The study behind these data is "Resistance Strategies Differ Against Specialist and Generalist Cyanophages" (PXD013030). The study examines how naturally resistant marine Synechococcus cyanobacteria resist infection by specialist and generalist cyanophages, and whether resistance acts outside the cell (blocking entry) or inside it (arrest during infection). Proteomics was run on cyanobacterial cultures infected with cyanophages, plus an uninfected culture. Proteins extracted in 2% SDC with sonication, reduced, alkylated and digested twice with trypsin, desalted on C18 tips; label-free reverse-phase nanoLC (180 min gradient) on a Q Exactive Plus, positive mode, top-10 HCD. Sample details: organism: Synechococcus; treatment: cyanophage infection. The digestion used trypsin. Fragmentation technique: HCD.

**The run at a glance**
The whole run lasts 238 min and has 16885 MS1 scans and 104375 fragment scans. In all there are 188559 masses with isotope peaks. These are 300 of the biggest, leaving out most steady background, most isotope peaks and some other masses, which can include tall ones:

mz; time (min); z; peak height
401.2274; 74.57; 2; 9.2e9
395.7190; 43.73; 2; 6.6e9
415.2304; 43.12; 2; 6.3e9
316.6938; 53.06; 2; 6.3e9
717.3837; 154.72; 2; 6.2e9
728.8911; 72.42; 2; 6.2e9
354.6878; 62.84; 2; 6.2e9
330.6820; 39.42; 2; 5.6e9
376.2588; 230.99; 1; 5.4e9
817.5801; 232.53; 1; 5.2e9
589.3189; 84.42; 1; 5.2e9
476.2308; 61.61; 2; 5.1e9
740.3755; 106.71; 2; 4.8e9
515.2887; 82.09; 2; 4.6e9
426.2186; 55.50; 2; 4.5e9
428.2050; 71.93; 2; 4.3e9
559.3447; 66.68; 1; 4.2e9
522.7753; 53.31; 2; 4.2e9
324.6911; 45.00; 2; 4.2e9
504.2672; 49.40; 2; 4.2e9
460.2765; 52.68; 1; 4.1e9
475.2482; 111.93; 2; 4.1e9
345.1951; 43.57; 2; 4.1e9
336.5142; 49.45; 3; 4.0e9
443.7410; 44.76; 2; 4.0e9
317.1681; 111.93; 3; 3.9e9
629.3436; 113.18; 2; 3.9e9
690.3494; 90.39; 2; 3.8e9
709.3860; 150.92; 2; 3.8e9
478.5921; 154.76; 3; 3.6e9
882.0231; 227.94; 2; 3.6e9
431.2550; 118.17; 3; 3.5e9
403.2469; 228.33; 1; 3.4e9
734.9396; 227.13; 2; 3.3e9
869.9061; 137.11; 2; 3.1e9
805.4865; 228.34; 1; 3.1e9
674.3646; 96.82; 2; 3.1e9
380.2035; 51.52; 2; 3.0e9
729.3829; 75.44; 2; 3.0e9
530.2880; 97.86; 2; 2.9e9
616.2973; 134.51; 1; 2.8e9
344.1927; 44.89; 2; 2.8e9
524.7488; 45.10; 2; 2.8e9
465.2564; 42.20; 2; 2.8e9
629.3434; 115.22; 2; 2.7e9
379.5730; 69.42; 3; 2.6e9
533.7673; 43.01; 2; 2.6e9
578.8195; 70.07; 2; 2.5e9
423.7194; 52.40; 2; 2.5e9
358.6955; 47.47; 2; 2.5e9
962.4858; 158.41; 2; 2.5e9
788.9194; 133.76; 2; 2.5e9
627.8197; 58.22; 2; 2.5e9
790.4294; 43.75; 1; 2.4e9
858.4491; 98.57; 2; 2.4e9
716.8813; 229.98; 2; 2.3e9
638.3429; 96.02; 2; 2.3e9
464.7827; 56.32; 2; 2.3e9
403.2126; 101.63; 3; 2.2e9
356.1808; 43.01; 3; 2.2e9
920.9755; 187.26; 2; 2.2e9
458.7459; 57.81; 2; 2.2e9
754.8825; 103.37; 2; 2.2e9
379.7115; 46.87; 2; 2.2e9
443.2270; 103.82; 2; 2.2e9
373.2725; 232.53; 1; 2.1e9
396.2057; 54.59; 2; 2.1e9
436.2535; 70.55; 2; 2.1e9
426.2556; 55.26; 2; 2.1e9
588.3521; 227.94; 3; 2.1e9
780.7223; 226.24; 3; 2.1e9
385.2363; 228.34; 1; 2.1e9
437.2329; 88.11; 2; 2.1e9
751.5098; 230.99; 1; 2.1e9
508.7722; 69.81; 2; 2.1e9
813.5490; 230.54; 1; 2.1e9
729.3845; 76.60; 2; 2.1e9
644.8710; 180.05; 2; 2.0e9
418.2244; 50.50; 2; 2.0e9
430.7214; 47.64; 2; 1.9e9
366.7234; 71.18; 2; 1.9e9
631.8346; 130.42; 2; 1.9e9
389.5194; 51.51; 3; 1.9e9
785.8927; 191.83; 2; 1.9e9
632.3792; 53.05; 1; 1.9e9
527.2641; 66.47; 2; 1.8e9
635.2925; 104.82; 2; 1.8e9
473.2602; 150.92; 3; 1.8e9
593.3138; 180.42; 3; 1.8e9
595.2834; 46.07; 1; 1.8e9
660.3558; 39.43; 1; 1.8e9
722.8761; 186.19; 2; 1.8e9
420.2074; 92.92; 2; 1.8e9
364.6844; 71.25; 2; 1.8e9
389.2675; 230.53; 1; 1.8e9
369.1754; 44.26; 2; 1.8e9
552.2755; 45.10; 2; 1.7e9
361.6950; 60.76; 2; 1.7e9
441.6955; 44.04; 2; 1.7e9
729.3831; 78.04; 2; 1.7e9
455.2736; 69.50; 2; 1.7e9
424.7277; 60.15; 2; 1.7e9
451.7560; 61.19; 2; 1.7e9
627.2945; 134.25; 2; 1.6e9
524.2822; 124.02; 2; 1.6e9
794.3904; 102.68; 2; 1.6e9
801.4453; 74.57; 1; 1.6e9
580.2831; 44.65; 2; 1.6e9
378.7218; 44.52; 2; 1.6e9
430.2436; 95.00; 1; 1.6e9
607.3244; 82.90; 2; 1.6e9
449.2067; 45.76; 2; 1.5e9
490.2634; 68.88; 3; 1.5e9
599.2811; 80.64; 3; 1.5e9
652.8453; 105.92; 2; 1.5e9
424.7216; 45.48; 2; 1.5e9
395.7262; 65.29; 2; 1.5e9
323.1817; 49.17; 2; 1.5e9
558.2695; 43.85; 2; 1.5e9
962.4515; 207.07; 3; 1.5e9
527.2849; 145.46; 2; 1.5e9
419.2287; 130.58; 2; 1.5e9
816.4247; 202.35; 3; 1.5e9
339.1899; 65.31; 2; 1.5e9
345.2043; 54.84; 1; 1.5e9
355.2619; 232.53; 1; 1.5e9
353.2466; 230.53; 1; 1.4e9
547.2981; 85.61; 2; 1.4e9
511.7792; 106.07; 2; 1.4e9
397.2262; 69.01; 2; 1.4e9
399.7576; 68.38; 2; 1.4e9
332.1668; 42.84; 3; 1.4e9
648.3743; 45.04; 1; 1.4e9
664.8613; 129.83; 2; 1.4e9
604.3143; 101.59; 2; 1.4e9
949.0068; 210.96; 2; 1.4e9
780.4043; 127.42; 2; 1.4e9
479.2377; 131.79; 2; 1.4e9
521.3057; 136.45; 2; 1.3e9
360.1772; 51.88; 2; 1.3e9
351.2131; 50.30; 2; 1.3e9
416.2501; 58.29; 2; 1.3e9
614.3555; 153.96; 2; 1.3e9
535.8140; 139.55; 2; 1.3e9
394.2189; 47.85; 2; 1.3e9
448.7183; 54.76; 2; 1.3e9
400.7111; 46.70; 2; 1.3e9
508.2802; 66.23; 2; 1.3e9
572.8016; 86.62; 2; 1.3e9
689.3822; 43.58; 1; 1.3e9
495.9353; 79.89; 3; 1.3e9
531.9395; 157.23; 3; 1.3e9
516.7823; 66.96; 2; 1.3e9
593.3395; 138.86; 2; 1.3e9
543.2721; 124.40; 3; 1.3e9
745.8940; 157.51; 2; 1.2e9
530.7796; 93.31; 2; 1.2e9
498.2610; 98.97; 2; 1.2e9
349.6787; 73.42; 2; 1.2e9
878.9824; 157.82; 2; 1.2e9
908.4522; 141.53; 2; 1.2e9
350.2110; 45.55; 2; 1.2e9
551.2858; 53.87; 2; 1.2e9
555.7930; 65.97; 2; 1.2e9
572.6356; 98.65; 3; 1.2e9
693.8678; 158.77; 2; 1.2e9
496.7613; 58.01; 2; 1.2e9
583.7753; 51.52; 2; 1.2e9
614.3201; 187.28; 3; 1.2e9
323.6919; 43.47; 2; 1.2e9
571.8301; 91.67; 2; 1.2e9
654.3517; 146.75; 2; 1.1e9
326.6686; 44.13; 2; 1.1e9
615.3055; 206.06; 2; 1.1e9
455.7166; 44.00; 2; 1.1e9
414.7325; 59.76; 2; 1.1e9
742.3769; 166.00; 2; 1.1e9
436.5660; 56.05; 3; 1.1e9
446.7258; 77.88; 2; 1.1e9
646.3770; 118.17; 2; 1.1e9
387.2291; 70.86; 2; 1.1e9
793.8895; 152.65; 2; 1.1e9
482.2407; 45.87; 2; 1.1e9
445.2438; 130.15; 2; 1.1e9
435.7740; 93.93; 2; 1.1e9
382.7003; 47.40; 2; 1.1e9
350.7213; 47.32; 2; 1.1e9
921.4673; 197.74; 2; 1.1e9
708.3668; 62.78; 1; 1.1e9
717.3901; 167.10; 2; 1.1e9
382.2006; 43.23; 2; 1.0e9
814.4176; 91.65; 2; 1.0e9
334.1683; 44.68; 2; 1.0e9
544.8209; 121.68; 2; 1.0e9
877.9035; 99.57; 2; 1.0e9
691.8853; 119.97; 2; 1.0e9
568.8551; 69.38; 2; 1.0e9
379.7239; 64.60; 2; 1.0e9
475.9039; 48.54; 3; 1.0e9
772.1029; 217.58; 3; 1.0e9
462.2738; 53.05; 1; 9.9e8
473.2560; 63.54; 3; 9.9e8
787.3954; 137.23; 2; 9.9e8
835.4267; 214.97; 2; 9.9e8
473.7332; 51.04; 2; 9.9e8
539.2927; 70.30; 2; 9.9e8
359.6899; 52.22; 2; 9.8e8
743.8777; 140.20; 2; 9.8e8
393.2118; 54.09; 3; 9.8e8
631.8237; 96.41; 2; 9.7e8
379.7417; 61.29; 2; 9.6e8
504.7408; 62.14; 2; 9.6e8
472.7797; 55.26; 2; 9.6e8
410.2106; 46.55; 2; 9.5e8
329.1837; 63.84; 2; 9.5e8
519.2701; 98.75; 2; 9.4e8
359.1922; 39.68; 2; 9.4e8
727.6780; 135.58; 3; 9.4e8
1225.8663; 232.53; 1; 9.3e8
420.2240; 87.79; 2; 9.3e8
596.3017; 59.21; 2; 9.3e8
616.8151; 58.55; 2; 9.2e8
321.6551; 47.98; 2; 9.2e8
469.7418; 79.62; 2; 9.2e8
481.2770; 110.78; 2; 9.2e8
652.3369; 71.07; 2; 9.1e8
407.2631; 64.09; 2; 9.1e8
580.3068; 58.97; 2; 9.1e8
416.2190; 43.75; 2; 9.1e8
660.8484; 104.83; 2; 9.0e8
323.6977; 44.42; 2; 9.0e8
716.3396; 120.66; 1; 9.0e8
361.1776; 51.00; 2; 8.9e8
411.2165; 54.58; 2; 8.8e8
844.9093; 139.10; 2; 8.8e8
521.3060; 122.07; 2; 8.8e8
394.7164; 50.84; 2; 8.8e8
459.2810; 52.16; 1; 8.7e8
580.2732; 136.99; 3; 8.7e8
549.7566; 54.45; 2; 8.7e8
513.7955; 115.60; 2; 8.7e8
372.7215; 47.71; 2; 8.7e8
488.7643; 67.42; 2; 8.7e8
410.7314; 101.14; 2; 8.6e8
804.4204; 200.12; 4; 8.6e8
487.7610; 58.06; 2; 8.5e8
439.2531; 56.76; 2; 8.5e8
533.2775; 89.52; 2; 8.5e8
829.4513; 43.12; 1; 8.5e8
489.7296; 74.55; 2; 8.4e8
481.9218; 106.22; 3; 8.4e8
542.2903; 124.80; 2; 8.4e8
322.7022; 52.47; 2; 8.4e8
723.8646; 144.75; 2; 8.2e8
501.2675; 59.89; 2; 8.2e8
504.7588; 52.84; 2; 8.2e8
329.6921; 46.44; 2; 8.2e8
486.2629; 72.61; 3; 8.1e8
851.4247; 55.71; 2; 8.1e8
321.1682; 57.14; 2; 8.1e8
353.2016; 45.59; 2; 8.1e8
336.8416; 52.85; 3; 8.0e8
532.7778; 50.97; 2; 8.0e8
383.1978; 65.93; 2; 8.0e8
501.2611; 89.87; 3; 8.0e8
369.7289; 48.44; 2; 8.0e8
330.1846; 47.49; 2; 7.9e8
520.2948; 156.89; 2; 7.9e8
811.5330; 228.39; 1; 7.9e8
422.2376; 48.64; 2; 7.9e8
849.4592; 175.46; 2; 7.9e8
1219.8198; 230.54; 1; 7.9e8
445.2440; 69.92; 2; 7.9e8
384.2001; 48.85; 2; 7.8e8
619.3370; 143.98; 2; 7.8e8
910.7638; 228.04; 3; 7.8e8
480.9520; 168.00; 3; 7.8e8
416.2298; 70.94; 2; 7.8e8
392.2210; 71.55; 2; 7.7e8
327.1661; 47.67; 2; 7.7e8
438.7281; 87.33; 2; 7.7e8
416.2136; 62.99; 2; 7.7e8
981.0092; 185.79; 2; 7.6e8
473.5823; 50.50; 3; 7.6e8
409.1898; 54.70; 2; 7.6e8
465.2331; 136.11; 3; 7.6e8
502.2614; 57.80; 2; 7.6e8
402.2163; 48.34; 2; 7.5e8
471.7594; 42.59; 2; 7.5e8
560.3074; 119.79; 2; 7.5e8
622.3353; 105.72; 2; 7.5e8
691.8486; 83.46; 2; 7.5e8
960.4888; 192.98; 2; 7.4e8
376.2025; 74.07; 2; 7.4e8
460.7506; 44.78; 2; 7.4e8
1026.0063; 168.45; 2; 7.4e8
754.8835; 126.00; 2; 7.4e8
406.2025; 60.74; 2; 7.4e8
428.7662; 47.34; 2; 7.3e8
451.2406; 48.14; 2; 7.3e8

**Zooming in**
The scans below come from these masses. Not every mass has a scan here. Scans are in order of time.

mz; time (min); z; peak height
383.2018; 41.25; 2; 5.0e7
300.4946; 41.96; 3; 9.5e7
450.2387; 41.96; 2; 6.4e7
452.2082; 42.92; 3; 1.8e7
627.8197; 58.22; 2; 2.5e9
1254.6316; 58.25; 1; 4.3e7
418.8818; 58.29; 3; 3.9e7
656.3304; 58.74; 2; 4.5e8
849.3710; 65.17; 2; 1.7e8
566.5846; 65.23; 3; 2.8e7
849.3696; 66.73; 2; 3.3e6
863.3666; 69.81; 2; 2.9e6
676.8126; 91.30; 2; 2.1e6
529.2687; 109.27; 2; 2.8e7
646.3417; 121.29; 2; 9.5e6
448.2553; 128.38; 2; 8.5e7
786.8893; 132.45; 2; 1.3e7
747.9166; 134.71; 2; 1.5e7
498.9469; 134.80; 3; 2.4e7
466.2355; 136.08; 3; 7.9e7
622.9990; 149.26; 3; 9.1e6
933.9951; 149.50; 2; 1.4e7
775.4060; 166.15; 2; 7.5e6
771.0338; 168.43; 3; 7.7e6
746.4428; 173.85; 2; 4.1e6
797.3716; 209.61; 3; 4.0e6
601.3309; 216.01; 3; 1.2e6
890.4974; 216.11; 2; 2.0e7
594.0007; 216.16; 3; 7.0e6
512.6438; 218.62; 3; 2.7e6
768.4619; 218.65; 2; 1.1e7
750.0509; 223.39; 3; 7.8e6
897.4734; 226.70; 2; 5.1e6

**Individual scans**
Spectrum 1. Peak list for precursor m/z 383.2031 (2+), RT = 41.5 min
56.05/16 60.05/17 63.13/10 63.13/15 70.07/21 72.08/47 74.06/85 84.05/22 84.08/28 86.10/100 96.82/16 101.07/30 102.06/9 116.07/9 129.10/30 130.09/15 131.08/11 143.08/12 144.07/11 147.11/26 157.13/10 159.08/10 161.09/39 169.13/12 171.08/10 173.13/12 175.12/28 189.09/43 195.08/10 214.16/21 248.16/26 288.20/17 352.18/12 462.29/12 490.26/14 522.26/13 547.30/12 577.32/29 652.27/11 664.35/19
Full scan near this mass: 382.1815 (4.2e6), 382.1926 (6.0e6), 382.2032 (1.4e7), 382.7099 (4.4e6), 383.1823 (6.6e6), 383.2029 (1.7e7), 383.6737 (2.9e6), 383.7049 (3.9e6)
What each peak is: y1 +K at 147.11; y2 +T at 248.16; y4 +TI at 462.29; y5 +N[Deamidated] at 577.32; y6 +S at 664.35; b2 +TS at 189.09; y1-H2O at 129.10; y1-NH3 at 130.09; b2-H2O at 171.08; a1 at 74.06; a2 at 161.09; immonium S at 60.05; immonium K-NH3 at 84.08; immonium L/I at 86.10
Peptide: TSN[Deamidated]TITK
Confidence: high
Other possibilities: none found

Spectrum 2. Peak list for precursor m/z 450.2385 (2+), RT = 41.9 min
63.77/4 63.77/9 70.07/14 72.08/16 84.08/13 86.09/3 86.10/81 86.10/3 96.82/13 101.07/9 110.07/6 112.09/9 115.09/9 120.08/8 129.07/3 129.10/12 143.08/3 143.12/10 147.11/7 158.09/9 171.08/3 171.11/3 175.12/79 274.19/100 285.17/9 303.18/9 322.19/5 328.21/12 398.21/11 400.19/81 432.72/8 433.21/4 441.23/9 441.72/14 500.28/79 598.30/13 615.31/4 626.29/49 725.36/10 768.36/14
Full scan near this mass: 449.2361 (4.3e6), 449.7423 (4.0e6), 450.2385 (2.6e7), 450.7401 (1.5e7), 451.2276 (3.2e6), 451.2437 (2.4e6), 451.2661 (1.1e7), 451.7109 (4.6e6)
What each peak is: y1 +R at 175.12; y2 +V at 274.19; y4 +PE at 500.28; y5 +D at 615.31; b2 +AG at 129.07; b3 +R at 285.17; b4 +D at 400.19; b6 +PE at 626.29; b7 +V at 725.36; y1-NH3 at 158.09; a2 at 101.07; a6 at 598.30; precursor-H2O^2 at 441.23; precursor-NH3^2 at 441.72; immonium P at 70.07; immonium V at 72.08; immonium R-NH3 at 112.09
Peptide: AGRDPEVR
Confidence: fairly high
Other possibilities: none found

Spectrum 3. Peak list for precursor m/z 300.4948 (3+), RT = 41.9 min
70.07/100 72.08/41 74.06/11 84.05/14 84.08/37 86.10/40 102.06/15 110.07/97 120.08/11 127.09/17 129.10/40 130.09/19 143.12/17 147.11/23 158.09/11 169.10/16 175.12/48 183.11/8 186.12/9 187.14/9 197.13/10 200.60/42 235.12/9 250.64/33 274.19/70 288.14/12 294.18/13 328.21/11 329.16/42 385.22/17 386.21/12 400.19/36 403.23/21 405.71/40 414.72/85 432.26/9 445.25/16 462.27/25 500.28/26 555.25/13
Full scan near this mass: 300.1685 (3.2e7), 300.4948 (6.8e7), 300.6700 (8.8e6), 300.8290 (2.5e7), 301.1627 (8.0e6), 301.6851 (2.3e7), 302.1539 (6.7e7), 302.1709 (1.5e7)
Same neutral mass as scan 2, in a different charge state and at about the same time. Recurring here: scan 2's b4, y1, y2 and y4.
What each peak is: y1 +R at 175.12; y2 +V at 274.19; y3 +E at 403.23; y4 +P at 500.28; y4^2 at 250.64; y6^2 +RD at 386.21; y7^2 +G at 414.72; b4 at 400.19; b4^2 at 200.60; y1-NH3 at 158.09; y3-H2O at 385.22; y7-H2O^2 at 405.71; GRD internal at 329.16; immonium P at 70.07; immonium V at 72.08; immonium E-H2O at 84.05; immonium E at 102.06
Peptide: AGRDPEVR
Confidence: high
Other possibilities: none found

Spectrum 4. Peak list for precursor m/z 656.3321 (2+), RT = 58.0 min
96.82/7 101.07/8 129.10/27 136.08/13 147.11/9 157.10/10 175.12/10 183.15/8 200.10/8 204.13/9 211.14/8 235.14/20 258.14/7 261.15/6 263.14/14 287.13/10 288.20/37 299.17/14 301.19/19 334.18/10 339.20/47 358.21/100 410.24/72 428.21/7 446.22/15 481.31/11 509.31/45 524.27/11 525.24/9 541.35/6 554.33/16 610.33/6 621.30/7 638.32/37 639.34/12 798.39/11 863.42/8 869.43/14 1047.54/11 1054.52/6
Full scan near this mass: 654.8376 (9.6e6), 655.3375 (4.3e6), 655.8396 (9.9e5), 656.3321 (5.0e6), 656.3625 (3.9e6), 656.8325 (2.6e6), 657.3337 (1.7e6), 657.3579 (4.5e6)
What each peak is: none
Peptide: none found

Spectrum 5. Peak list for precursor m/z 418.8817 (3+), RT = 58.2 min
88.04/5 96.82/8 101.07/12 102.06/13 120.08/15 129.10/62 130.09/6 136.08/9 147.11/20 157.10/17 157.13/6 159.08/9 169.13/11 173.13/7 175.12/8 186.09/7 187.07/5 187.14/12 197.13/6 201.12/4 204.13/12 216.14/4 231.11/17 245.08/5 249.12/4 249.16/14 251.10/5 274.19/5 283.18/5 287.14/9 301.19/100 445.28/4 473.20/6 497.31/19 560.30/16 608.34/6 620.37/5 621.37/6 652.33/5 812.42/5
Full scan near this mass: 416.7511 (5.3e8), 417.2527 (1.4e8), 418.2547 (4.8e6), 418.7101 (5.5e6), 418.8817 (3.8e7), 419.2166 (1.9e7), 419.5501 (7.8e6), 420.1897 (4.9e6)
What each peak is: y1 +K at 147.11; y2 +G at 204.13; y3 +P at 301.19; y5 +PV at 497.31; y5^2 at 249.16; y8 +ADE at 812.42; b2 +GV at 157.10; y1-NH3 at 130.09; y3-H2O at 283.18; y6-H2O at 608.34; a2 at 129.10; TG internal at 159.08; PV-CO internal at 169.13; VT-CO internal at 173.13; GQ internal at 186.09; AD internal at 187.07; PV internal at 197.13; VT internal at 201.12; DE internal at 245.08; TGQ internal at 287.14; immonium D at 88.04; immonium Q at 101.07; immonium E at 102.06
Peptide: GVTGQADEPVPGK
Confidence: high
Other possibilities: none found

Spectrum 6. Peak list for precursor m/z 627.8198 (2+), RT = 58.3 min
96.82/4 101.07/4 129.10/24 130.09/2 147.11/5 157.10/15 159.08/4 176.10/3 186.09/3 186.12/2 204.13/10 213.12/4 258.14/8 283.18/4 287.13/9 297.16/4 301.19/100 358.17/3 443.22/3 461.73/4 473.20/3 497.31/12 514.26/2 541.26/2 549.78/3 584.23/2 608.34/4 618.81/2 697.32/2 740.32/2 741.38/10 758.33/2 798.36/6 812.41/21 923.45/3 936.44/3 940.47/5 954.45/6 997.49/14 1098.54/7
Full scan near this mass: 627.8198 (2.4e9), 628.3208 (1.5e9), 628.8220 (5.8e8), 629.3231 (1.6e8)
The same neutral mass as scan 5, in a different charge state and at about the same time. Recurring here: scan 5's b2, y1, y2, y3, y5 and y8.
What each peak is: y1 +K at 147.11; y2 +G at 204.13; y3 +P at 301.19; y5 +PV at 497.31; y7 +DE at 741.38; y8 +A at 812.41; y9 +Q at 940.47; y10 +G at 997.49; y11 +T at 1098.54; y11^2 at 549.78; b2 +GV at 157.10; b3 +T at 258.14; b5 +GQ at 443.22; b6 +A at 514.26; b8 +DE at 758.33; b10 +PV at 954.45; y1-NH3 at 130.09; y2-H2O at 186.12; y3-H2O at 283.18; y6-H2O at 608.34; y9-NH3 at 923.45; y9-H2O^2 at 461.73; y11-NH3^2 at 541.26; b4-H2O at 297.16; b8-H2O at 740.32; b10-H2O at 936.44; a2 at 129.10; precursor-H2O^2 at 618.81; TG internal at 159.08; GQ internal at 186.09; TGQ internal at 287.13; TGQA internal at 358.17; immonium Q at 101.07
Peptide: GVTGQADEPVPGK
Confidence: high
Other possibilities: none found

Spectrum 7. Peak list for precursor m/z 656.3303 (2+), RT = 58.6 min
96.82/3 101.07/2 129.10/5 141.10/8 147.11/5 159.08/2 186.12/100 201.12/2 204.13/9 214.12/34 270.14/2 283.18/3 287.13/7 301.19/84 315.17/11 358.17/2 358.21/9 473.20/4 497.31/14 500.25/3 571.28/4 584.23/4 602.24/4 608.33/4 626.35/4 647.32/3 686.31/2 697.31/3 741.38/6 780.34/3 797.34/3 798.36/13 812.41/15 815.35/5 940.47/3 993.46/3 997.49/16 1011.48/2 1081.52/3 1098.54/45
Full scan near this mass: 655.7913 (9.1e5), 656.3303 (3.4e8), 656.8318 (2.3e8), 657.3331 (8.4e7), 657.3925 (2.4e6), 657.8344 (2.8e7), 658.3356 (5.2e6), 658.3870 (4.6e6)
Against scan 6, this peptide measures about 57.02 Da heavier. Shared peaks include that scan's y2, y3, y5, y7, y8, y9, y10 and y11. Moved by the same mass: that scan's b2 to 214.12, b3 to 315.17, b5 to 500.25, b6 to 571.28, b8 to 815.35.
What each peak is: y1 +K at 147.11; y2 +G at 204.13; y3 +P at 301.19; y5 +PV at 497.31; y6 +E at 626.35; y7 +D at 741.38; y8 +A at 812.41; y9 +Q at 940.47; y10 +G at 997.49; y11 +T at 1098.54; b2 +[Carbamidomethyl]-GV at 214.12; b3 +T at 315.17; b5 +GQ at 500.25; b6 +A at 571.28; b7 +D at 686.31; b8 +E at 815.35; b10 +PV at 1011.48; y1-H2O at 129.10; y3-H2O at 283.18; y6-H2O at 608.33; b8-H2O at 797.34; b10-H2O at 993.46; a2 at 186.12; precursor-H2O^2 at 647.32; TG internal at 159.08; VT internal at 201.12; TGQ internal at 287.13; TGQA internal at 358.17; immonium Q at 101.07
Peptide: [Carbamidomethyl]-GVTGQADEPVPGK
Confidence: low
Other possibilities: none found

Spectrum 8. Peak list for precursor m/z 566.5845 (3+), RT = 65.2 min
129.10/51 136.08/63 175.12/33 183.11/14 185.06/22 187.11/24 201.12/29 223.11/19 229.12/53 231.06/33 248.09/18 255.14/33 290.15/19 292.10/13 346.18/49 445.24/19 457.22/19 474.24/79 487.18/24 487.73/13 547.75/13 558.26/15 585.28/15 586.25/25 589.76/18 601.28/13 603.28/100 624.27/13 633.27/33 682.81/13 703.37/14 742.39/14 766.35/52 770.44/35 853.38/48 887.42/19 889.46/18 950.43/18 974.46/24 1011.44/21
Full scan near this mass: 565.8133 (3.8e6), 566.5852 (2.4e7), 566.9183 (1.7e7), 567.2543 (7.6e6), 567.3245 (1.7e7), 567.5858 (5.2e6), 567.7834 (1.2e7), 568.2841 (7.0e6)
What each peak is: y1 +R at 175.12; y3 +GN at 346.18; y4 +Q at 474.24; y5 +E at 603.28; y6 +Y at 766.35; y7 +S at 853.38; y9 +GT at 1011.44; b2 +DD at 231.06; b5 +QGA at 487.18; b6 +V at 586.25; y4-NH3 at 457.22; y5-H2O at 585.28; y10-H2O^2 at 547.75; VT-H2O internal at 183.11; VT internal at 201.12; immonium Y at 136.08
Peptide: DDQGAVTGTSYEQGNR
Confidence: high
Other possibilities: none found

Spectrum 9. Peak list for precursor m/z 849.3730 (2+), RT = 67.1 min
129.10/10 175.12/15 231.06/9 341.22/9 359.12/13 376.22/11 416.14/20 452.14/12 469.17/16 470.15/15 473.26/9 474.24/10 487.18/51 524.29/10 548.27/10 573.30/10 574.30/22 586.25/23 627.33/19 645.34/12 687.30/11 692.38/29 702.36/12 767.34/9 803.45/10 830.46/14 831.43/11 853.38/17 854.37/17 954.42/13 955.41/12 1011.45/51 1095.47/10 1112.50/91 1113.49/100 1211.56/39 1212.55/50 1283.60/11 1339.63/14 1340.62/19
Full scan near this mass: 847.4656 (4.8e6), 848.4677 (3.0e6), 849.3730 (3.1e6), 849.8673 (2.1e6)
Same neutral mass as scan 8, at another charge, but 2 min later. Recurring here: that scan's b2, b5, b6, y1, y4, y7 and y9.
What each peak is: y1 +R at 175.12; y4 +QGN at 474.24; y7 +SYE at 853.38; y8 +T at 954.42; y9 +G at 1011.45; y10 +T at 1112.50; y11 +V at 1211.56; y13 +GA at 1339.63; b2 +DD at 231.06; b3 +Q at 359.12; b4 +G at 416.14; b5 +A at 487.18; b6 +V at 586.25; b7 +T at 687.30; b11 at 1095.47; b5-H2O at 469.17; b5-NH3 at 470.15
Peptide: DDQGAVTGTSYEQGNR
Confidence: high
Other possibilities: none found

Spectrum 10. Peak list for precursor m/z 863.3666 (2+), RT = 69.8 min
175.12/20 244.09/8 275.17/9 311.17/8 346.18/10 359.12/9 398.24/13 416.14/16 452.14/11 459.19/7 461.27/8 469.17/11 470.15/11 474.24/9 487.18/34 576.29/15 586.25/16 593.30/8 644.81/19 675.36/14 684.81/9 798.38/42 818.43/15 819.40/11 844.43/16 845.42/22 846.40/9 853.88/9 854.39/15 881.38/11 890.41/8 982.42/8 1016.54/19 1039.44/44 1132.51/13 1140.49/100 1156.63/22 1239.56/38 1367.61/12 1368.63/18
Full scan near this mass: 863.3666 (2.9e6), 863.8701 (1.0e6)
Against scan 8, this peptide measures about 27.99 Da heavier. Recurring here: scan 8's b5, b6, y1, y3 and y4. Shifted by that mass: scan 8's y7 to 881.38, y9 to 1039.44.
What each peak is: y1 +R at 175.12; y3 +GN at 346.18; y4 +Q at 474.24; y7 +S[Formyl]YE at 881.38; y8 +T at 982.42; y9 +G at 1039.44; y10 +T at 1140.49; y11 +V at 1239.56; y13 +GA at 1367.61; b3 +DDQ at 359.12; b4 +G at 416.14; b5 +A at 487.18; b6 +V at 586.25; b5-H2O at 469.17; b5-NH3 at 470.15; a5 at 459.19; DQ internal at 244.09; y13 iso1 at 1368.63
Peptide: DDQGAVTGTS[Formyl]YEQGNR
Confidence: fairly high
Other possibilities: none found

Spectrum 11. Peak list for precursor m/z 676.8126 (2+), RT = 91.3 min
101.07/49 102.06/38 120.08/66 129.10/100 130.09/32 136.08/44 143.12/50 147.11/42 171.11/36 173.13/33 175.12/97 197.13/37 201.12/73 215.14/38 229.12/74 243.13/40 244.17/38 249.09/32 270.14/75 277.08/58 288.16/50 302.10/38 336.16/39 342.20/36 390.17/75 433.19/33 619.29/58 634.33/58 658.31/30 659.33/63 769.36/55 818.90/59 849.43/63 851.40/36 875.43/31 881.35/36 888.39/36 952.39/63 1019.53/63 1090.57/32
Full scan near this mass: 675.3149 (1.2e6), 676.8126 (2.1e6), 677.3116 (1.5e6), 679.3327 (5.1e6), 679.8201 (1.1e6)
What each peak is: y1 +R at 175.12; y5 at 619.29; y7 +M[Oxidation]D at 881.35; y8 +A at 952.39; b3 +SSL at 288.16; y8-CH4SO at 888.39; b3-H2O at 270.14; immonium E at 102.06
Peptide: SSLLAM[Oxidation]DPEAM[Oxidation]R
Confidence: fairly high
Other possibilities: none found

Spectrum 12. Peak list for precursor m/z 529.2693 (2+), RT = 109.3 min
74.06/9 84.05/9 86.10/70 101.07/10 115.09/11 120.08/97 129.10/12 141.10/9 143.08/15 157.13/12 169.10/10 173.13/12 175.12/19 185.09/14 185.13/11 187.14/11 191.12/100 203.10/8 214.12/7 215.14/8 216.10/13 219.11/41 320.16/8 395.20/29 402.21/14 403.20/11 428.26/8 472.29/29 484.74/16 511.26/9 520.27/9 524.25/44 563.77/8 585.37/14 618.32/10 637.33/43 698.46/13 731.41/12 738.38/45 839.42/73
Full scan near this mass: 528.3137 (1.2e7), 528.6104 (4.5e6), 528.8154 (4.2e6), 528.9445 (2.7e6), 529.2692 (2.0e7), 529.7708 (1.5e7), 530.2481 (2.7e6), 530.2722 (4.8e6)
What each peak is: y1 +R at 175.12; y3 +GY at 395.20; y4 +E at 524.25; y5 +L at 637.33; y6 +T at 738.38; y7 +T at 839.42; b2 +AF at 219.11; b3 +T at 320.16; y8-H2O^2 at 484.74; b4-H2O at 403.20; a2 at 191.12; precursor-H2O^2 at 520.27; TT-H2O internal at 185.09; TL-CO internal at 187.14; TT internal at 203.10; TL internal at 215.14; immonium T at 74.06; immonium E-H2O at 84.05; immonium L/I at 86.10; immonium F at 120.08
Peptide: AFTTLEGYR
Confidence: high
Other possibilities: none found

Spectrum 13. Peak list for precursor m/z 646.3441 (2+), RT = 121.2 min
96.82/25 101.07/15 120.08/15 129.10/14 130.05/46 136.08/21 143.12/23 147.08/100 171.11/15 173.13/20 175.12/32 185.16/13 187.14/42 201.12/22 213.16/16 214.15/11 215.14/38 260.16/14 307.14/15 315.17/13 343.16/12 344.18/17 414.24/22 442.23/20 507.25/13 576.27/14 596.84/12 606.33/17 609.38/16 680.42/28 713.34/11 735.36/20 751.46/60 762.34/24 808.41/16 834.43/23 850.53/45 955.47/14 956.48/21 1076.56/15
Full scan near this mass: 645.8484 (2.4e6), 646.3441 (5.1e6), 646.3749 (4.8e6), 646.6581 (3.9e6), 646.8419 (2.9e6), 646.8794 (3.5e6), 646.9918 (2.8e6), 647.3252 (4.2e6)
What each peak is: y1 +R at 175.12; y5 at 507.25; y6 +V at 606.33; y7 +E at 735.36; y8 +V at 834.43; y10 +EL at 1076.56; b2 +TL at 215.14; b3 +E at 344.18; a2 at 187.14
Peptide: TLELVEVSSGTR as its M+1 isotope
Confidence: fairly high
Other possibilities: none found

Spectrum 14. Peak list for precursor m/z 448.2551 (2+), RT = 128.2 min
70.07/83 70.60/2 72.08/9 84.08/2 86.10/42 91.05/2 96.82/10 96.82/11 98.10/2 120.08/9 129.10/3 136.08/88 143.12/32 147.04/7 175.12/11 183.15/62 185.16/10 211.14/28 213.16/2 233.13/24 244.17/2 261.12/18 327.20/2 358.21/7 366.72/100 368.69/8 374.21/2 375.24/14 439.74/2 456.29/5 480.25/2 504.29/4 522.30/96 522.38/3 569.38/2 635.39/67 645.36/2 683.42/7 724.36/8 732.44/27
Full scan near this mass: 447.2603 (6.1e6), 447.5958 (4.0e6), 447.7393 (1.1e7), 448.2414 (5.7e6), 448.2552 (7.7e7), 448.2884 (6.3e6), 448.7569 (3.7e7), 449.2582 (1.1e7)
What each peak is: y1 +R at 175.12; y3 +TV at 375.24; y4 +F at 522.30; y5 +I at 635.39; y6 +P at 732.44; y6^2 at 366.72; b2 +YP at 261.12; b3 +I at 374.21; y4-H2O at 504.29; a2 at 233.13; precursor-NH3^2 at 439.74; PI-CO internal at 183.15; PI internal at 211.14; PIF internal at 358.21; immonium P at 70.07; immonium V at 72.08; immonium L/I at 86.10; immonium F at 120.08; immonium Y at 136.08
Peptide: YPIFTVR
Confidence: high
Other possibilities: none found

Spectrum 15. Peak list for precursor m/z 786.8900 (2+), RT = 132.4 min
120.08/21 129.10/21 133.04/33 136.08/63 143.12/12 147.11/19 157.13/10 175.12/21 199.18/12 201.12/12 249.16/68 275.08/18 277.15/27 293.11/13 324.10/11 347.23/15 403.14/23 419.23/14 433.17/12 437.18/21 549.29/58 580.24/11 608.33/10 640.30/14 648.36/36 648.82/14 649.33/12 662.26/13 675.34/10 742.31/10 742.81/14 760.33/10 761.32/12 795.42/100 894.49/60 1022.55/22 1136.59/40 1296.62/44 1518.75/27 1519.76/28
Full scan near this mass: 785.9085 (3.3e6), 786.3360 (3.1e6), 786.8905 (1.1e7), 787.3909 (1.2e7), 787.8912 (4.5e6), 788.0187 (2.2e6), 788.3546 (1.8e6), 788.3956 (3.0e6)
What each peak is: y1 +K at 147.11; y3 +SI at 347.23; y5 +SD at 549.29; y6 +V at 648.36; y7 +F at 795.42; y8 +V at 894.49; y9 +Q at 1022.55; y10 +N at 1136.59; y11 +C[Carbamidomethyl] at 1296.62; y11^2 at 648.82; b2 +LY at 277.15; b3 +C[Carbamidomethyl] at 437.18; y1-H2O at 129.10; y11-NH3^2 at 640.30; b5-NH3 at 662.26; a2 at 249.16; SI internal at 201.12; C[Carbamidomethyl]N internal at 275.08; YC[Carbamidomethyl] internal at 324.10; C[Carbamidomethyl]NQ internal at 403.14; immonium F at 120.08; immonium C(cam) at 133.04; immonium Y at 136.08
Peptide: LYC[Carbamidomethyl]NQVFVSDSIK
Confidence: high
Other possibilities: none found

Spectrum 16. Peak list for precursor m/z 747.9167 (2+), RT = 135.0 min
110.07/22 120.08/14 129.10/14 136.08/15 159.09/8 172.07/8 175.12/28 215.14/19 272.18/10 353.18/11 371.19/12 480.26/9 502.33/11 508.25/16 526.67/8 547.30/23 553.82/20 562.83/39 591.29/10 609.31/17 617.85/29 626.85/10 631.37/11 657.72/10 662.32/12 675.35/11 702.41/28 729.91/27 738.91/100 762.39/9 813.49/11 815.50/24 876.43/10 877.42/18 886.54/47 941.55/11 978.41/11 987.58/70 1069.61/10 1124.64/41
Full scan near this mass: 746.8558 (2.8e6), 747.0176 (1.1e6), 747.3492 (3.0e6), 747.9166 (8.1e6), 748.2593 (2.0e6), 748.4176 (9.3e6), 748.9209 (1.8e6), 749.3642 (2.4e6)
What each peak is: y1 +R at 175.12; y4 +TLL at 502.33; y5 +E at 631.37; y6 +A at 702.41; y7 +L at 815.50; y8 +A at 886.54; y9 +T at 987.58; y10 +H at 1124.64; y10^2 at 562.83; y11^2 +Q at 626.85; b3 +EIQ at 371.19; b4 +H at 508.25; y10-H2O^2 at 553.82; y11-H2O^2 at 617.85; b3-H2O at 353.18; b5-H2O at 591.29; b6-H2O at 662.32; a2 at 215.14; a4 at 480.26; precursor-H2O^2 at 738.91; immonium H at 110.07
Peptide: EIQHTALAETLLR
Confidence: high
Other possibilities: none found

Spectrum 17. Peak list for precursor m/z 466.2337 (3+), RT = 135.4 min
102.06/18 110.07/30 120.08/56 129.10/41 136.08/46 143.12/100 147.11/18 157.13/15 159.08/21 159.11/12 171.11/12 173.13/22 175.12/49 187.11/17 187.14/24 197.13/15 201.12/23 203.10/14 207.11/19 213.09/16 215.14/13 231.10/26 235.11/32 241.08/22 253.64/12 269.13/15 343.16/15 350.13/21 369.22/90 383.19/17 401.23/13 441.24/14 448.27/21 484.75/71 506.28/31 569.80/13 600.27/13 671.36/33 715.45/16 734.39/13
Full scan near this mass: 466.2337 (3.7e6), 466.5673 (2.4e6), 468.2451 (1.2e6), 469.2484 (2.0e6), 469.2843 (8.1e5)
What each peak is: y1 +R at 175.12; y3 +PP at 369.22; y4 +H at 506.28; y4^2 at 253.64; y6 +DI at 734.39; y7^2 +F at 441.24; y8^2 +S at 484.75; y10^2 +GI at 569.80; b2-H2O at 241.08; a1 at 102.06; a2 at 231.10; GI-CO internal at 143.12; GI internal at 171.11; IS-CO internal at 173.13; IS internal at 201.12; SF-CO internal at 207.11; SF internal at 235.11; SFD internal at 350.13; immonium H at 110.07; immonium F at 120.08
Peptide: EEGISFDIHPPR
Confidence: high
Other possibilities: none found

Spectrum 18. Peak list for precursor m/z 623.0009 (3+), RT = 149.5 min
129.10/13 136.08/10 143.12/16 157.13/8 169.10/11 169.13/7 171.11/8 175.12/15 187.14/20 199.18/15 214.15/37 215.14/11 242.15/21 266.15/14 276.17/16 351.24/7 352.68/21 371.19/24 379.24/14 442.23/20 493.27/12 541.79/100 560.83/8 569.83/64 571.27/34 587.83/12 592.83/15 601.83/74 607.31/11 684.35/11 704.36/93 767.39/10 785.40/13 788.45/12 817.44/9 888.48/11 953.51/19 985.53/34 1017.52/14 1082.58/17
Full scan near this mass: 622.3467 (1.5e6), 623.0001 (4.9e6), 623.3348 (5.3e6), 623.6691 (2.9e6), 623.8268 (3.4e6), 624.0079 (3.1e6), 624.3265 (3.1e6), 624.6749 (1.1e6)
What each peak is: y1 +R at 175.12; y2 +T at 276.17; y5 +TTE at 607.31; y6 +P at 704.36; y6^2 at 352.68; y7 +L at 817.44; y8 +A at 888.48; y9 +P at 985.53; y9^2 at 493.27; y10 +P at 1082.58; y10^2 at 541.79; b2 +[Carbamidomethyl]-AI at 242.15; b3 +E at 371.19; b4 +A at 442.23; b5 +E at 571.27; b6 +L at 684.35; b7 +T at 785.40; b7-H2O at 767.39; a2 at 214.15; PA internal at 169.10; LT-CO internal at 187.14; LT internal at 215.14; PPA internal at 266.15; PPAL internal at 379.24
Peptide: [Carbamidomethyl]-AIEAELTPPALPTTETR
Confidence: medium
Other possibilities: none found

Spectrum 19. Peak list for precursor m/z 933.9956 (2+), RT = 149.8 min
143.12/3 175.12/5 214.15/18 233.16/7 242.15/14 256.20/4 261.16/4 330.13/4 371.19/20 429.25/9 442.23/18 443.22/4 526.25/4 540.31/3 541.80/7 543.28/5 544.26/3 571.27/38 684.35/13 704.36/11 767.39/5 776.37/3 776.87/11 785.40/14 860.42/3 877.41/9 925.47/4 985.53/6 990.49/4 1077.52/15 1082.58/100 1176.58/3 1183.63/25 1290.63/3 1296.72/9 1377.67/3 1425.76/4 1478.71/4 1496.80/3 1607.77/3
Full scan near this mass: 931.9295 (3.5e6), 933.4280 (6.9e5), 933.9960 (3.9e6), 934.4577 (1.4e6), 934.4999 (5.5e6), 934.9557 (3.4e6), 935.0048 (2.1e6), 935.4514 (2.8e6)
What each peak is: y1 +R at 175.12; y6 at 704.36; y9 +PAL at 985.53; y10 +P at 1082.58; y10^2 at 541.80; y11 +T at 1183.63; y12 +L at 1296.72; y13 +E at 1425.76; y14 +A at 1496.80; b2 +[Carbamidomethyl]-AI at 242.15; b3 +E at 371.19; b4 +A at 442.23; b5 +E at 571.27; b6 +L at 684.35; b7 +T at 785.40; b7-H2O at 767.39; a2 at 214.15; a5 at 543.28; precursor-NH3^2 at 925.47; EAE internal at 330.13
Peptide: [Carbamidomethyl]-AIEAELTPPALPTTETR
Confidence: medium
Other possibilities: none found

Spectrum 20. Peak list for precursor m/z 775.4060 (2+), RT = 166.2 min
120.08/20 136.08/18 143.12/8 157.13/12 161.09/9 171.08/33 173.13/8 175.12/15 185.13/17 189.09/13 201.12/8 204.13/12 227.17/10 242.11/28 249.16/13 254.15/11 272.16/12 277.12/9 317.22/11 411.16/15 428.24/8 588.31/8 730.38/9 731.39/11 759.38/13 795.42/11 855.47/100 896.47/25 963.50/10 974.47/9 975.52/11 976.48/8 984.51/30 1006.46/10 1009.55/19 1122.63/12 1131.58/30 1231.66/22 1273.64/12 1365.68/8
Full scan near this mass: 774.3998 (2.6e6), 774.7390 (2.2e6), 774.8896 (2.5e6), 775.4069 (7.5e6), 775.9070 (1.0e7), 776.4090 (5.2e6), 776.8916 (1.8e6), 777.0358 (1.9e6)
What each peak is: y1 +R at 175.12; y5 at 588.31; y8 +PAV at 855.47; y8^2 at 428.24; y9 +E at 984.51; y10 +F at 1131.58; y12 +SF at 1365.68; b2 +IA at 185.13; b3 +S at 272.16; b3-H2O at 254.15; a2 at 157.13; FE internal at 277.12; immonium F at 120.08
Peptide: IASFFEPAVNVAER
Confidence: high
Other possibilities: none found

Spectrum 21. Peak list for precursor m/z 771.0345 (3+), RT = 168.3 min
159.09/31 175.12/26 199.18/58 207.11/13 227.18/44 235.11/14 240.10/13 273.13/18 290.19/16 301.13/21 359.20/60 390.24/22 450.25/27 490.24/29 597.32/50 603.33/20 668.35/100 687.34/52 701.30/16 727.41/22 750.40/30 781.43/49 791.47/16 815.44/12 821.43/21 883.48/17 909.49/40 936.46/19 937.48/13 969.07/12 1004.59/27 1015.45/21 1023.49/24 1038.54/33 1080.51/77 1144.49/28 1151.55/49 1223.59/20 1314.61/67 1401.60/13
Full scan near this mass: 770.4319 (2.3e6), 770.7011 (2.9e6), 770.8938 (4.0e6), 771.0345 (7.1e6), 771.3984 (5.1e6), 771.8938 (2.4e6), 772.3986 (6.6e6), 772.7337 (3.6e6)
What each peak is: y1 +R at 175.12; y3 +FQ at 450.25; y4 +F at 597.32; y5 +A at 668.35; y6 +L at 781.43; y7 +Q at 909.49; y8 +E at 1038.54; b9 at 1015.45; b10 +E at 1144.49; b12 +QE at 1401.60; b12^2 at 701.30; immonium W at 159.09
Peptide: WSGLRDDANEQEQLAFFQR as its M+1 isotope
Confidence: high
Other possibilities: none found

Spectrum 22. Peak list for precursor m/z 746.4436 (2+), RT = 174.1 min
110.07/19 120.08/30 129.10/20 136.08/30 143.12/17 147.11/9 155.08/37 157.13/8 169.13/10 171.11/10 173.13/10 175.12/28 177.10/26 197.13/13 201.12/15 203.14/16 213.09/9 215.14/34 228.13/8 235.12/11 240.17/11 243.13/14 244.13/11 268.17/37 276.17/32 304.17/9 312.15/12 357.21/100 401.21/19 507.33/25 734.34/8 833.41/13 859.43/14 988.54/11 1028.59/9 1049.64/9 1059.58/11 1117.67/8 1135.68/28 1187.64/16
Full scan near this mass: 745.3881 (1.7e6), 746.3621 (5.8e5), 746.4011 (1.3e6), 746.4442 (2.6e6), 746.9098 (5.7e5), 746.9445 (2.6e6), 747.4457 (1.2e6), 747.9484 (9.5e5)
What each peak is: y2 +LA at 203.14; y4 +PG at 357.21; y11 at 1049.64; b2 +EI at 243.13; b11 at 1135.68; b3-H2O at 312.15; b11-H2O at 1117.67; a2 at 215.14; LPG internal at 268.17
Peptide: EISLSVKPAPLPGLA
Confidence: fairly high
Other possibilities: none found

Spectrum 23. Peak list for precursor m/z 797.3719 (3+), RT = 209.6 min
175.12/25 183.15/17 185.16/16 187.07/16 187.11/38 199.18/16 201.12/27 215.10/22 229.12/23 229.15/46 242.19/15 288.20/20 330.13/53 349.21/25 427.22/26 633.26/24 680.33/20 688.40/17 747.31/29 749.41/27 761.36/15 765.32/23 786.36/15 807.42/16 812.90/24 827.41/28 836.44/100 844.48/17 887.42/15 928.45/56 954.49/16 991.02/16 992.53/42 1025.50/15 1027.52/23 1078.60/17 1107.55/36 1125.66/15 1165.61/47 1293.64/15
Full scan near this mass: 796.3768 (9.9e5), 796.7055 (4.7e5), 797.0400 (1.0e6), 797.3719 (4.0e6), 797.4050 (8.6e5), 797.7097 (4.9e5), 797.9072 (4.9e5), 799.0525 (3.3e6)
What each peak is: y3 +TTK at 349.21; y7 at 749.41; y8 +S at 836.44; y10 +GV at 992.53; y11 +D at 1107.55; y12 +W at 1293.64; y15^2 +PSF at 812.90; b7 at 765.32; b7-H2O at 747.31; PSFWD internal at 633.26
Peptide: FESGTGWPSFWDGVSSEAITTK as its M+1 isotope
Confidence: fairly high
Other possibilities: none found

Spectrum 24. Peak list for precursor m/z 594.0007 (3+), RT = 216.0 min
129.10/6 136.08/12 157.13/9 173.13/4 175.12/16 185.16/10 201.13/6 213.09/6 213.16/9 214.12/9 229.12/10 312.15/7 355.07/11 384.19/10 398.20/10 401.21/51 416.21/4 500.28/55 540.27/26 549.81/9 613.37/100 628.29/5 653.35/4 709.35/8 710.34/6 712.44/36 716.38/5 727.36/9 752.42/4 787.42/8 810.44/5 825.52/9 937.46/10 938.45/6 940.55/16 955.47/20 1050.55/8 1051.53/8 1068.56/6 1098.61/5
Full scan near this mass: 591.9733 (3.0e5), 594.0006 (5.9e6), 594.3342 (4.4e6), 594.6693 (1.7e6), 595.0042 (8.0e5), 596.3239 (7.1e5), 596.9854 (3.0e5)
What each peak is: y1 +R at 175.12; y3 +PE at 401.21; y4 +V at 500.28; y5 +L at 613.37; y6 +V at 712.44; y7 +L at 825.52; y8 +D at 940.55; b2 +VN at 214.12; b4 +TT at 416.21; b6 +PD at 628.29; b7 +V at 727.36; b9 +LD at 955.47; b10 +L at 1068.56; y3-NH3 at 384.19; b4-H2O at 398.20; b7-H2O at 709.35; b7-NH3 at 710.34; b9-H2O at 937.46; b9-NH3 at 938.45; b10-H2O at 1050.55; b10-NH3 at 1051.53; VL-CO internal at 185.16; LD-CO internal at 201.13; PD internal at 213.09; VL internal at 213.16; LD internal at 229.12; PDV internal at 312.15; PDVLD internal at 540.27; PDVLDL internal at 653.35
Peptide: VNTTPDVLDLVLVPER
Confidence: high
Other possibilities: none found

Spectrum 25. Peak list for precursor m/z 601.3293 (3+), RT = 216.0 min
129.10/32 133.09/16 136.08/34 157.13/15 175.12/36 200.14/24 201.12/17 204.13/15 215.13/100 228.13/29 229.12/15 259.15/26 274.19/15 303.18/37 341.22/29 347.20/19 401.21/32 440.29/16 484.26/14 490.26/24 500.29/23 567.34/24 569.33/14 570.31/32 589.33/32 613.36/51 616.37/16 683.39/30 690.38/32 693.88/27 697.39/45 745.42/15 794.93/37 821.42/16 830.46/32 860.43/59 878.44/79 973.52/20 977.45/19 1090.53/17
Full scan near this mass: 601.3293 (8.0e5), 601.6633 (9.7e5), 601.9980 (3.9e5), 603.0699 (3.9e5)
Relative to scan 24, the neutral mass is about 21.99 Da heavier. Recurring here: that scan's y1, y3, y4 and y5. Shifted by that mass: scan 24's b9 to 977.45, b10 to 1090.53.
What each peak is: y1 +R at 175.12; y3 +PE at 401.21; y4 +V at 500.29; y5 +L at 613.36; y12^2 at 693.88; y14^2 +TT at 794.93; b9 at 977.45; b10 +L at 1090.53
Peptide: VNTTPDVLDLVLVPER, carrying a sodium ion in place of a proton (+21.982 Da) at an undetermined site
Confidence: fairly high
Other possibilities: none found

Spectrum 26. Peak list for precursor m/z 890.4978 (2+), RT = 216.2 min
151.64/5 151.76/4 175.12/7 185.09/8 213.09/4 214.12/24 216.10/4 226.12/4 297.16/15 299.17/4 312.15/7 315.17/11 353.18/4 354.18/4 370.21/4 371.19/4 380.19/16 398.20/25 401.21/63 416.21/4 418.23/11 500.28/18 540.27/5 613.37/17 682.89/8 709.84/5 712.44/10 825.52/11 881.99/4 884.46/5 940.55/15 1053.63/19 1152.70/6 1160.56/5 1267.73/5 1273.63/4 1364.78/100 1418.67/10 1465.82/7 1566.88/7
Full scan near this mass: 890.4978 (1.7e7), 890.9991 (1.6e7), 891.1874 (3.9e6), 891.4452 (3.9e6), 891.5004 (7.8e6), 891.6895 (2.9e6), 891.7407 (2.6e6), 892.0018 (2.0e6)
Same neutral mass as scan 24, at another charge and at about the same time. The peaks in common include scan 24's b4, y1, y3, y4, y5, y6, y7 and y8.
What each peak is: y1 +R at 175.12; y3 +PE at 401.21; y4 +V at 500.28; y5 +L at 613.37; y6 +V at 712.44; y7 +L at 825.52; y8 +D at 940.55; y9 +L at 1053.63; y10 +V at 1152.70; y11 +D at 1267.73; y12 +P at 1364.78; y12^2 at 682.89; y13 +T at 1465.82; y14 +T at 1566.88; b2 +VN at 214.12; b3 +T at 315.17; b4 +T at 416.21; b3-H2O at 297.16; b4-H2O at 398.20; PD-CO internal at 185.09; PD internal at 213.09; NT internal at 216.10; PDV internal at 312.15; PDVLD internal at 540.27
Peptide: VNTTPDVLDLVLVPER
Confidence: high
Other possibilities: none found

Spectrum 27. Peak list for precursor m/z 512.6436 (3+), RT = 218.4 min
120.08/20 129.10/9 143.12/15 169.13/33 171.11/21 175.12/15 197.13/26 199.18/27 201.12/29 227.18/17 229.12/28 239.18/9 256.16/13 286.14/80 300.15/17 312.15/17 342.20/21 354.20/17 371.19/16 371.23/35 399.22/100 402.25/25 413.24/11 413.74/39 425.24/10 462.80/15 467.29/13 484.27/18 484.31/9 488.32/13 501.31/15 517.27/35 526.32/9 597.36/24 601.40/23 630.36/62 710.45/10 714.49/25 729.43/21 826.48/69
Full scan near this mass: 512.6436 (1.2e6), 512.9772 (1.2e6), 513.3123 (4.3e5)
What each peak is: y1 +R at 175.12; y3 +VQ at 402.25; y4 +D at 517.27; y5 +L at 630.36; y6 +V at 729.43; y7 +P at 826.48; y7^2 at 413.74; b2 +IL at 227.18; b3 +D at 342.20; b5 +LA at 526.32; b6 +A at 597.36; b7 +L at 710.45; a2 at 199.18; LAA internal at 256.16; DLA internal at 300.15; DLAA internal at 371.19; PVLD internal at 425.24
Peptide: ILDLAALPVLDVQR
Confidence: high
Other possibilities: none found

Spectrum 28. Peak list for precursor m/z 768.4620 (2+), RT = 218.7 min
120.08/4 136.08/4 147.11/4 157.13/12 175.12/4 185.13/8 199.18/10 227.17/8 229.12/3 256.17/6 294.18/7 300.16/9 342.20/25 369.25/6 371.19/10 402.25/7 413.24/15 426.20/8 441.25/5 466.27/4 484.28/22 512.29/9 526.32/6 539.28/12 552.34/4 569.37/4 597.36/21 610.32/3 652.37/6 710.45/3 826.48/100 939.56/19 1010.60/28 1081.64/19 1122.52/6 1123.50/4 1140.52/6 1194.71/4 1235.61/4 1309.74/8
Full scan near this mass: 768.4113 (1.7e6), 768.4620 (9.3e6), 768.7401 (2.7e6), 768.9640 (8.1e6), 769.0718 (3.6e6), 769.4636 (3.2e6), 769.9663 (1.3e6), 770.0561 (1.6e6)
The same neutral mass as scan 27, in a different charge state and at about the same time. Shared peaks include that scan's b2, b3, b5, b6, b7, y1, y3 and y7.
What each peak is: y1 +R at 175.12; y3 +VQ at 402.25; y7 at 826.48; y8 +L at 939.56; y9 +A at 1010.60; y10 +A at 1081.64; y11 +L at 1194.71; y12 +D at 1309.74; b2 +IL at 227.17; b3 +D at 342.20; b5 +LA at 526.32; b6 +A at 597.36; b7 +L at 710.45; a2 at 199.18; a6 at 569.37; LA-CO internal at 157.13; LA internal at 185.13; LD internal at 229.12; LAA internal at 256.17; DLA internal at 300.16; LAAL internal at 369.25; DLAA internal at 371.19; LDLA internal at 413.24; PVLDVQ internal at 652.37
Peptide: ILDLAALPVLDVQR
Confidence: high
Other possibilities: none found

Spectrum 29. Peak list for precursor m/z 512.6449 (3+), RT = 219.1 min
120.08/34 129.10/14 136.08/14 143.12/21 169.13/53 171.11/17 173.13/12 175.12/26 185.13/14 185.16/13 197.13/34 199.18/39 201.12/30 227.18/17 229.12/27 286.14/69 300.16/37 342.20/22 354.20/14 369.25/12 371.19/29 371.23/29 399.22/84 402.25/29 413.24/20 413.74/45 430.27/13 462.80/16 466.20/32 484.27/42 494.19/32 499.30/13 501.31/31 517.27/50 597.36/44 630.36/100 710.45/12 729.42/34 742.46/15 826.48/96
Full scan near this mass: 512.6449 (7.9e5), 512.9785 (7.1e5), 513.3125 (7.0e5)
Same neutral mass as scan 28, at another charge and at about the same time. The peaks in common include that scan's b2, b3, b6, y1, y3 and y7.
What each peak is: y1 +R at 175.12; y3 +VQ at 402.25; y4 +D at 517.27; y5 +L at 630.36; y6 +V at 729.42; y7 +P at 826.48; y7^2 at 413.74; b2 +IL at 227.18; b3 +D at 342.20; b6 +LAA at 597.36; a2 at 199.18; PV-CO internal at 169.13; LA internal at 185.13; PV internal at 197.13; LD-CO internal at 201.12; LD internal at 229.12; DLA internal at 300.16; LAAL internal at 369.25; DLAA internal at 371.19; LDLA internal at 413.24
Peptide: ILDLAALPVLDVQR
Confidence: high
Other possibilities: none found

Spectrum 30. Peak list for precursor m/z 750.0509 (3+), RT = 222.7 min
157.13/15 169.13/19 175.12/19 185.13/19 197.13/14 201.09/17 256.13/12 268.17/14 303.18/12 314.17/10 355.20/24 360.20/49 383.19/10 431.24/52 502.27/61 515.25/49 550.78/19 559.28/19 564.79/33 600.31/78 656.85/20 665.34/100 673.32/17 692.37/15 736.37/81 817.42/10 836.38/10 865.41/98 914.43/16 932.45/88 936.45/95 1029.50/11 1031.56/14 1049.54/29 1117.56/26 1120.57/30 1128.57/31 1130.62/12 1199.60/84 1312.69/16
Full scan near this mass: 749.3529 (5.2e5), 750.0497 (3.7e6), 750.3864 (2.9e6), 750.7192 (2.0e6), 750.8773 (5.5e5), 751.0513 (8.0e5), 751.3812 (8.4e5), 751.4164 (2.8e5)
What each peak is: y1 +R at 175.12; y3 +GA at 303.18; y4 +G at 360.20; y5 +A at 431.24; y6 +A at 502.27; y7 +Y at 665.34; y8 +A at 736.37; y9 +E at 865.41; y10 +A at 936.45; y11 +I at 1049.54; y12 +A at 1120.57; b7 at 817.42; b8 +D at 932.45; b9 +P at 1029.50; b9^2 at 515.25; b10 +V at 1128.57; b10^2 at 564.79; b11 +A at 1199.60; b11^2 at 600.31; b12 +I at 1312.69; b12^2 at 656.85; b13^2 +A at 692.37; b8-H2O at 914.43; AI-CO internal at 157.13; PV-CO internal at 169.13; AI internal at 185.13; PV internal at 197.13; AE internal at 201.09; PVA internal at 268.17; IAE internal at 314.17; DPVA internal at 383.19
Peptide: GVIREDFDPVAIAEAYAAGGAR
Confidence: high
Other possibilities: none found

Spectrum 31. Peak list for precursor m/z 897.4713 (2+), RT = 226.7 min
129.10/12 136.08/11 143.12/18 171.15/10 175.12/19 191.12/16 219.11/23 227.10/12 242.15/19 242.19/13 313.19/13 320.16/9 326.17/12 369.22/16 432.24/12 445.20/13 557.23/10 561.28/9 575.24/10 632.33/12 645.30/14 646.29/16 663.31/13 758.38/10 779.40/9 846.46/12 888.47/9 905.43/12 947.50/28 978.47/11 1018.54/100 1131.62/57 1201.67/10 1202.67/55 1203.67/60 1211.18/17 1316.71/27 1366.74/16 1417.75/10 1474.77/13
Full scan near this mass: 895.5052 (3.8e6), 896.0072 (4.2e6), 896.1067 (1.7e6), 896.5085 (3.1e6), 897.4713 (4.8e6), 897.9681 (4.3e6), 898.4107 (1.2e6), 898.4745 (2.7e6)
What each peak is: y4 at 432.24; y5 +E at 561.28; y6 +A at 632.33; y8 +TL at 846.46; y9 +T at 947.50; y10 +A at 1018.54; y11 +I at 1131.62; y12 +A at 1202.67; y13 +N at 1316.71; y14 +T at 1417.75; y15 +G at 1474.77; b2 +FA at 219.11; b3 +T at 320.16; b7 at 663.31; y1-H2O at 129.10; y16-H2O^2 at 779.40; b6-NH3 at 575.24; b7-H2O at 645.30; b7-NH3 at 646.29; b8-H2O at 758.38; a2 at 191.12; precursor-H2O^2 at 888.47; y12 iso1 at 1203.67
Peptide: FATGTNAIATTLAELS[Formyl]GK
Confidence: fairly high
Other possibilities: none found

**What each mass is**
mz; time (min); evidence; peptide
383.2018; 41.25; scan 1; TSN[Deamidated]TITK
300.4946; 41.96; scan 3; AGRDPEVR
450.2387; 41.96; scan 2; AGRDPEVR
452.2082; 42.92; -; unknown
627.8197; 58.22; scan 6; GVTGQADEPVPGK
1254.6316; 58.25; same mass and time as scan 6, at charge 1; GVTGQADEPVPGK
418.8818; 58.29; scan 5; GVTGQADEPVPGK
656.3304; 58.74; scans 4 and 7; [Carbamidomethyl]-GVTGQADEPVPGK (uncertain)
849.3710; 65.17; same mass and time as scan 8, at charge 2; DDQGAVTGTSYEQGNR
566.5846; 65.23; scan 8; DDQGAVTGTSYEQGNR
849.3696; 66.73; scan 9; DDQGAVTGTSYEQGNR
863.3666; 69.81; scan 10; DDQGAVTGTS[Formyl]YEQGNR
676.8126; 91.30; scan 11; SSLLAM[Oxidation]DPEAM[Oxidation]R
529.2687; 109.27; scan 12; AFTTLEGYR
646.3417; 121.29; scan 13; TLELVEVSSGTR as its M+1 isotope
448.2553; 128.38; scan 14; YPIFTVR
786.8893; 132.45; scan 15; LYC[Carbamidomethyl]NQVFVSDSIK
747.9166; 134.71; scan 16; EIQHTALAETLLR
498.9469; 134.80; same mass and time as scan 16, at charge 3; EIQHTALAETLLR
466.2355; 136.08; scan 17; EEGISFDIHPPR
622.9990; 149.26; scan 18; [Carbamidomethyl]-AIEAELTPPALPTTETR (uncertain)
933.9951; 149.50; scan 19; [Carbamidomethyl]-AIEAELTPPALPTTETR (uncertain)
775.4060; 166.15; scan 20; IASFFEPAVNVAER
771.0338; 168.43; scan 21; WSGLRDDANEQEQLAFFQR as its M+1 isotope
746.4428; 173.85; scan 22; EISLSVKPAPLPGLA
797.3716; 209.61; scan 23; FESGTGWPSFWDGVSSEAITTK as its M+1 isotope
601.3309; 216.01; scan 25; VNTTPDVLDLVLVPER + a sodium ion in place of a proton (+21.982 Da) (site open)
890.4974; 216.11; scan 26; VNTTPDVLDLVLVPER
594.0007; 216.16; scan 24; VNTTPDVLDLVLVPER
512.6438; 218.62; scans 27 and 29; ILDLAALPVLDVQR
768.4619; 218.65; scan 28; ILDLAALPVLDVQR
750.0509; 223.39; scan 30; GVIREDFDPVAIAEAYAAGGAR
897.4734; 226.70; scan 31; FATGTNAIATTLAELS[Formyl]GK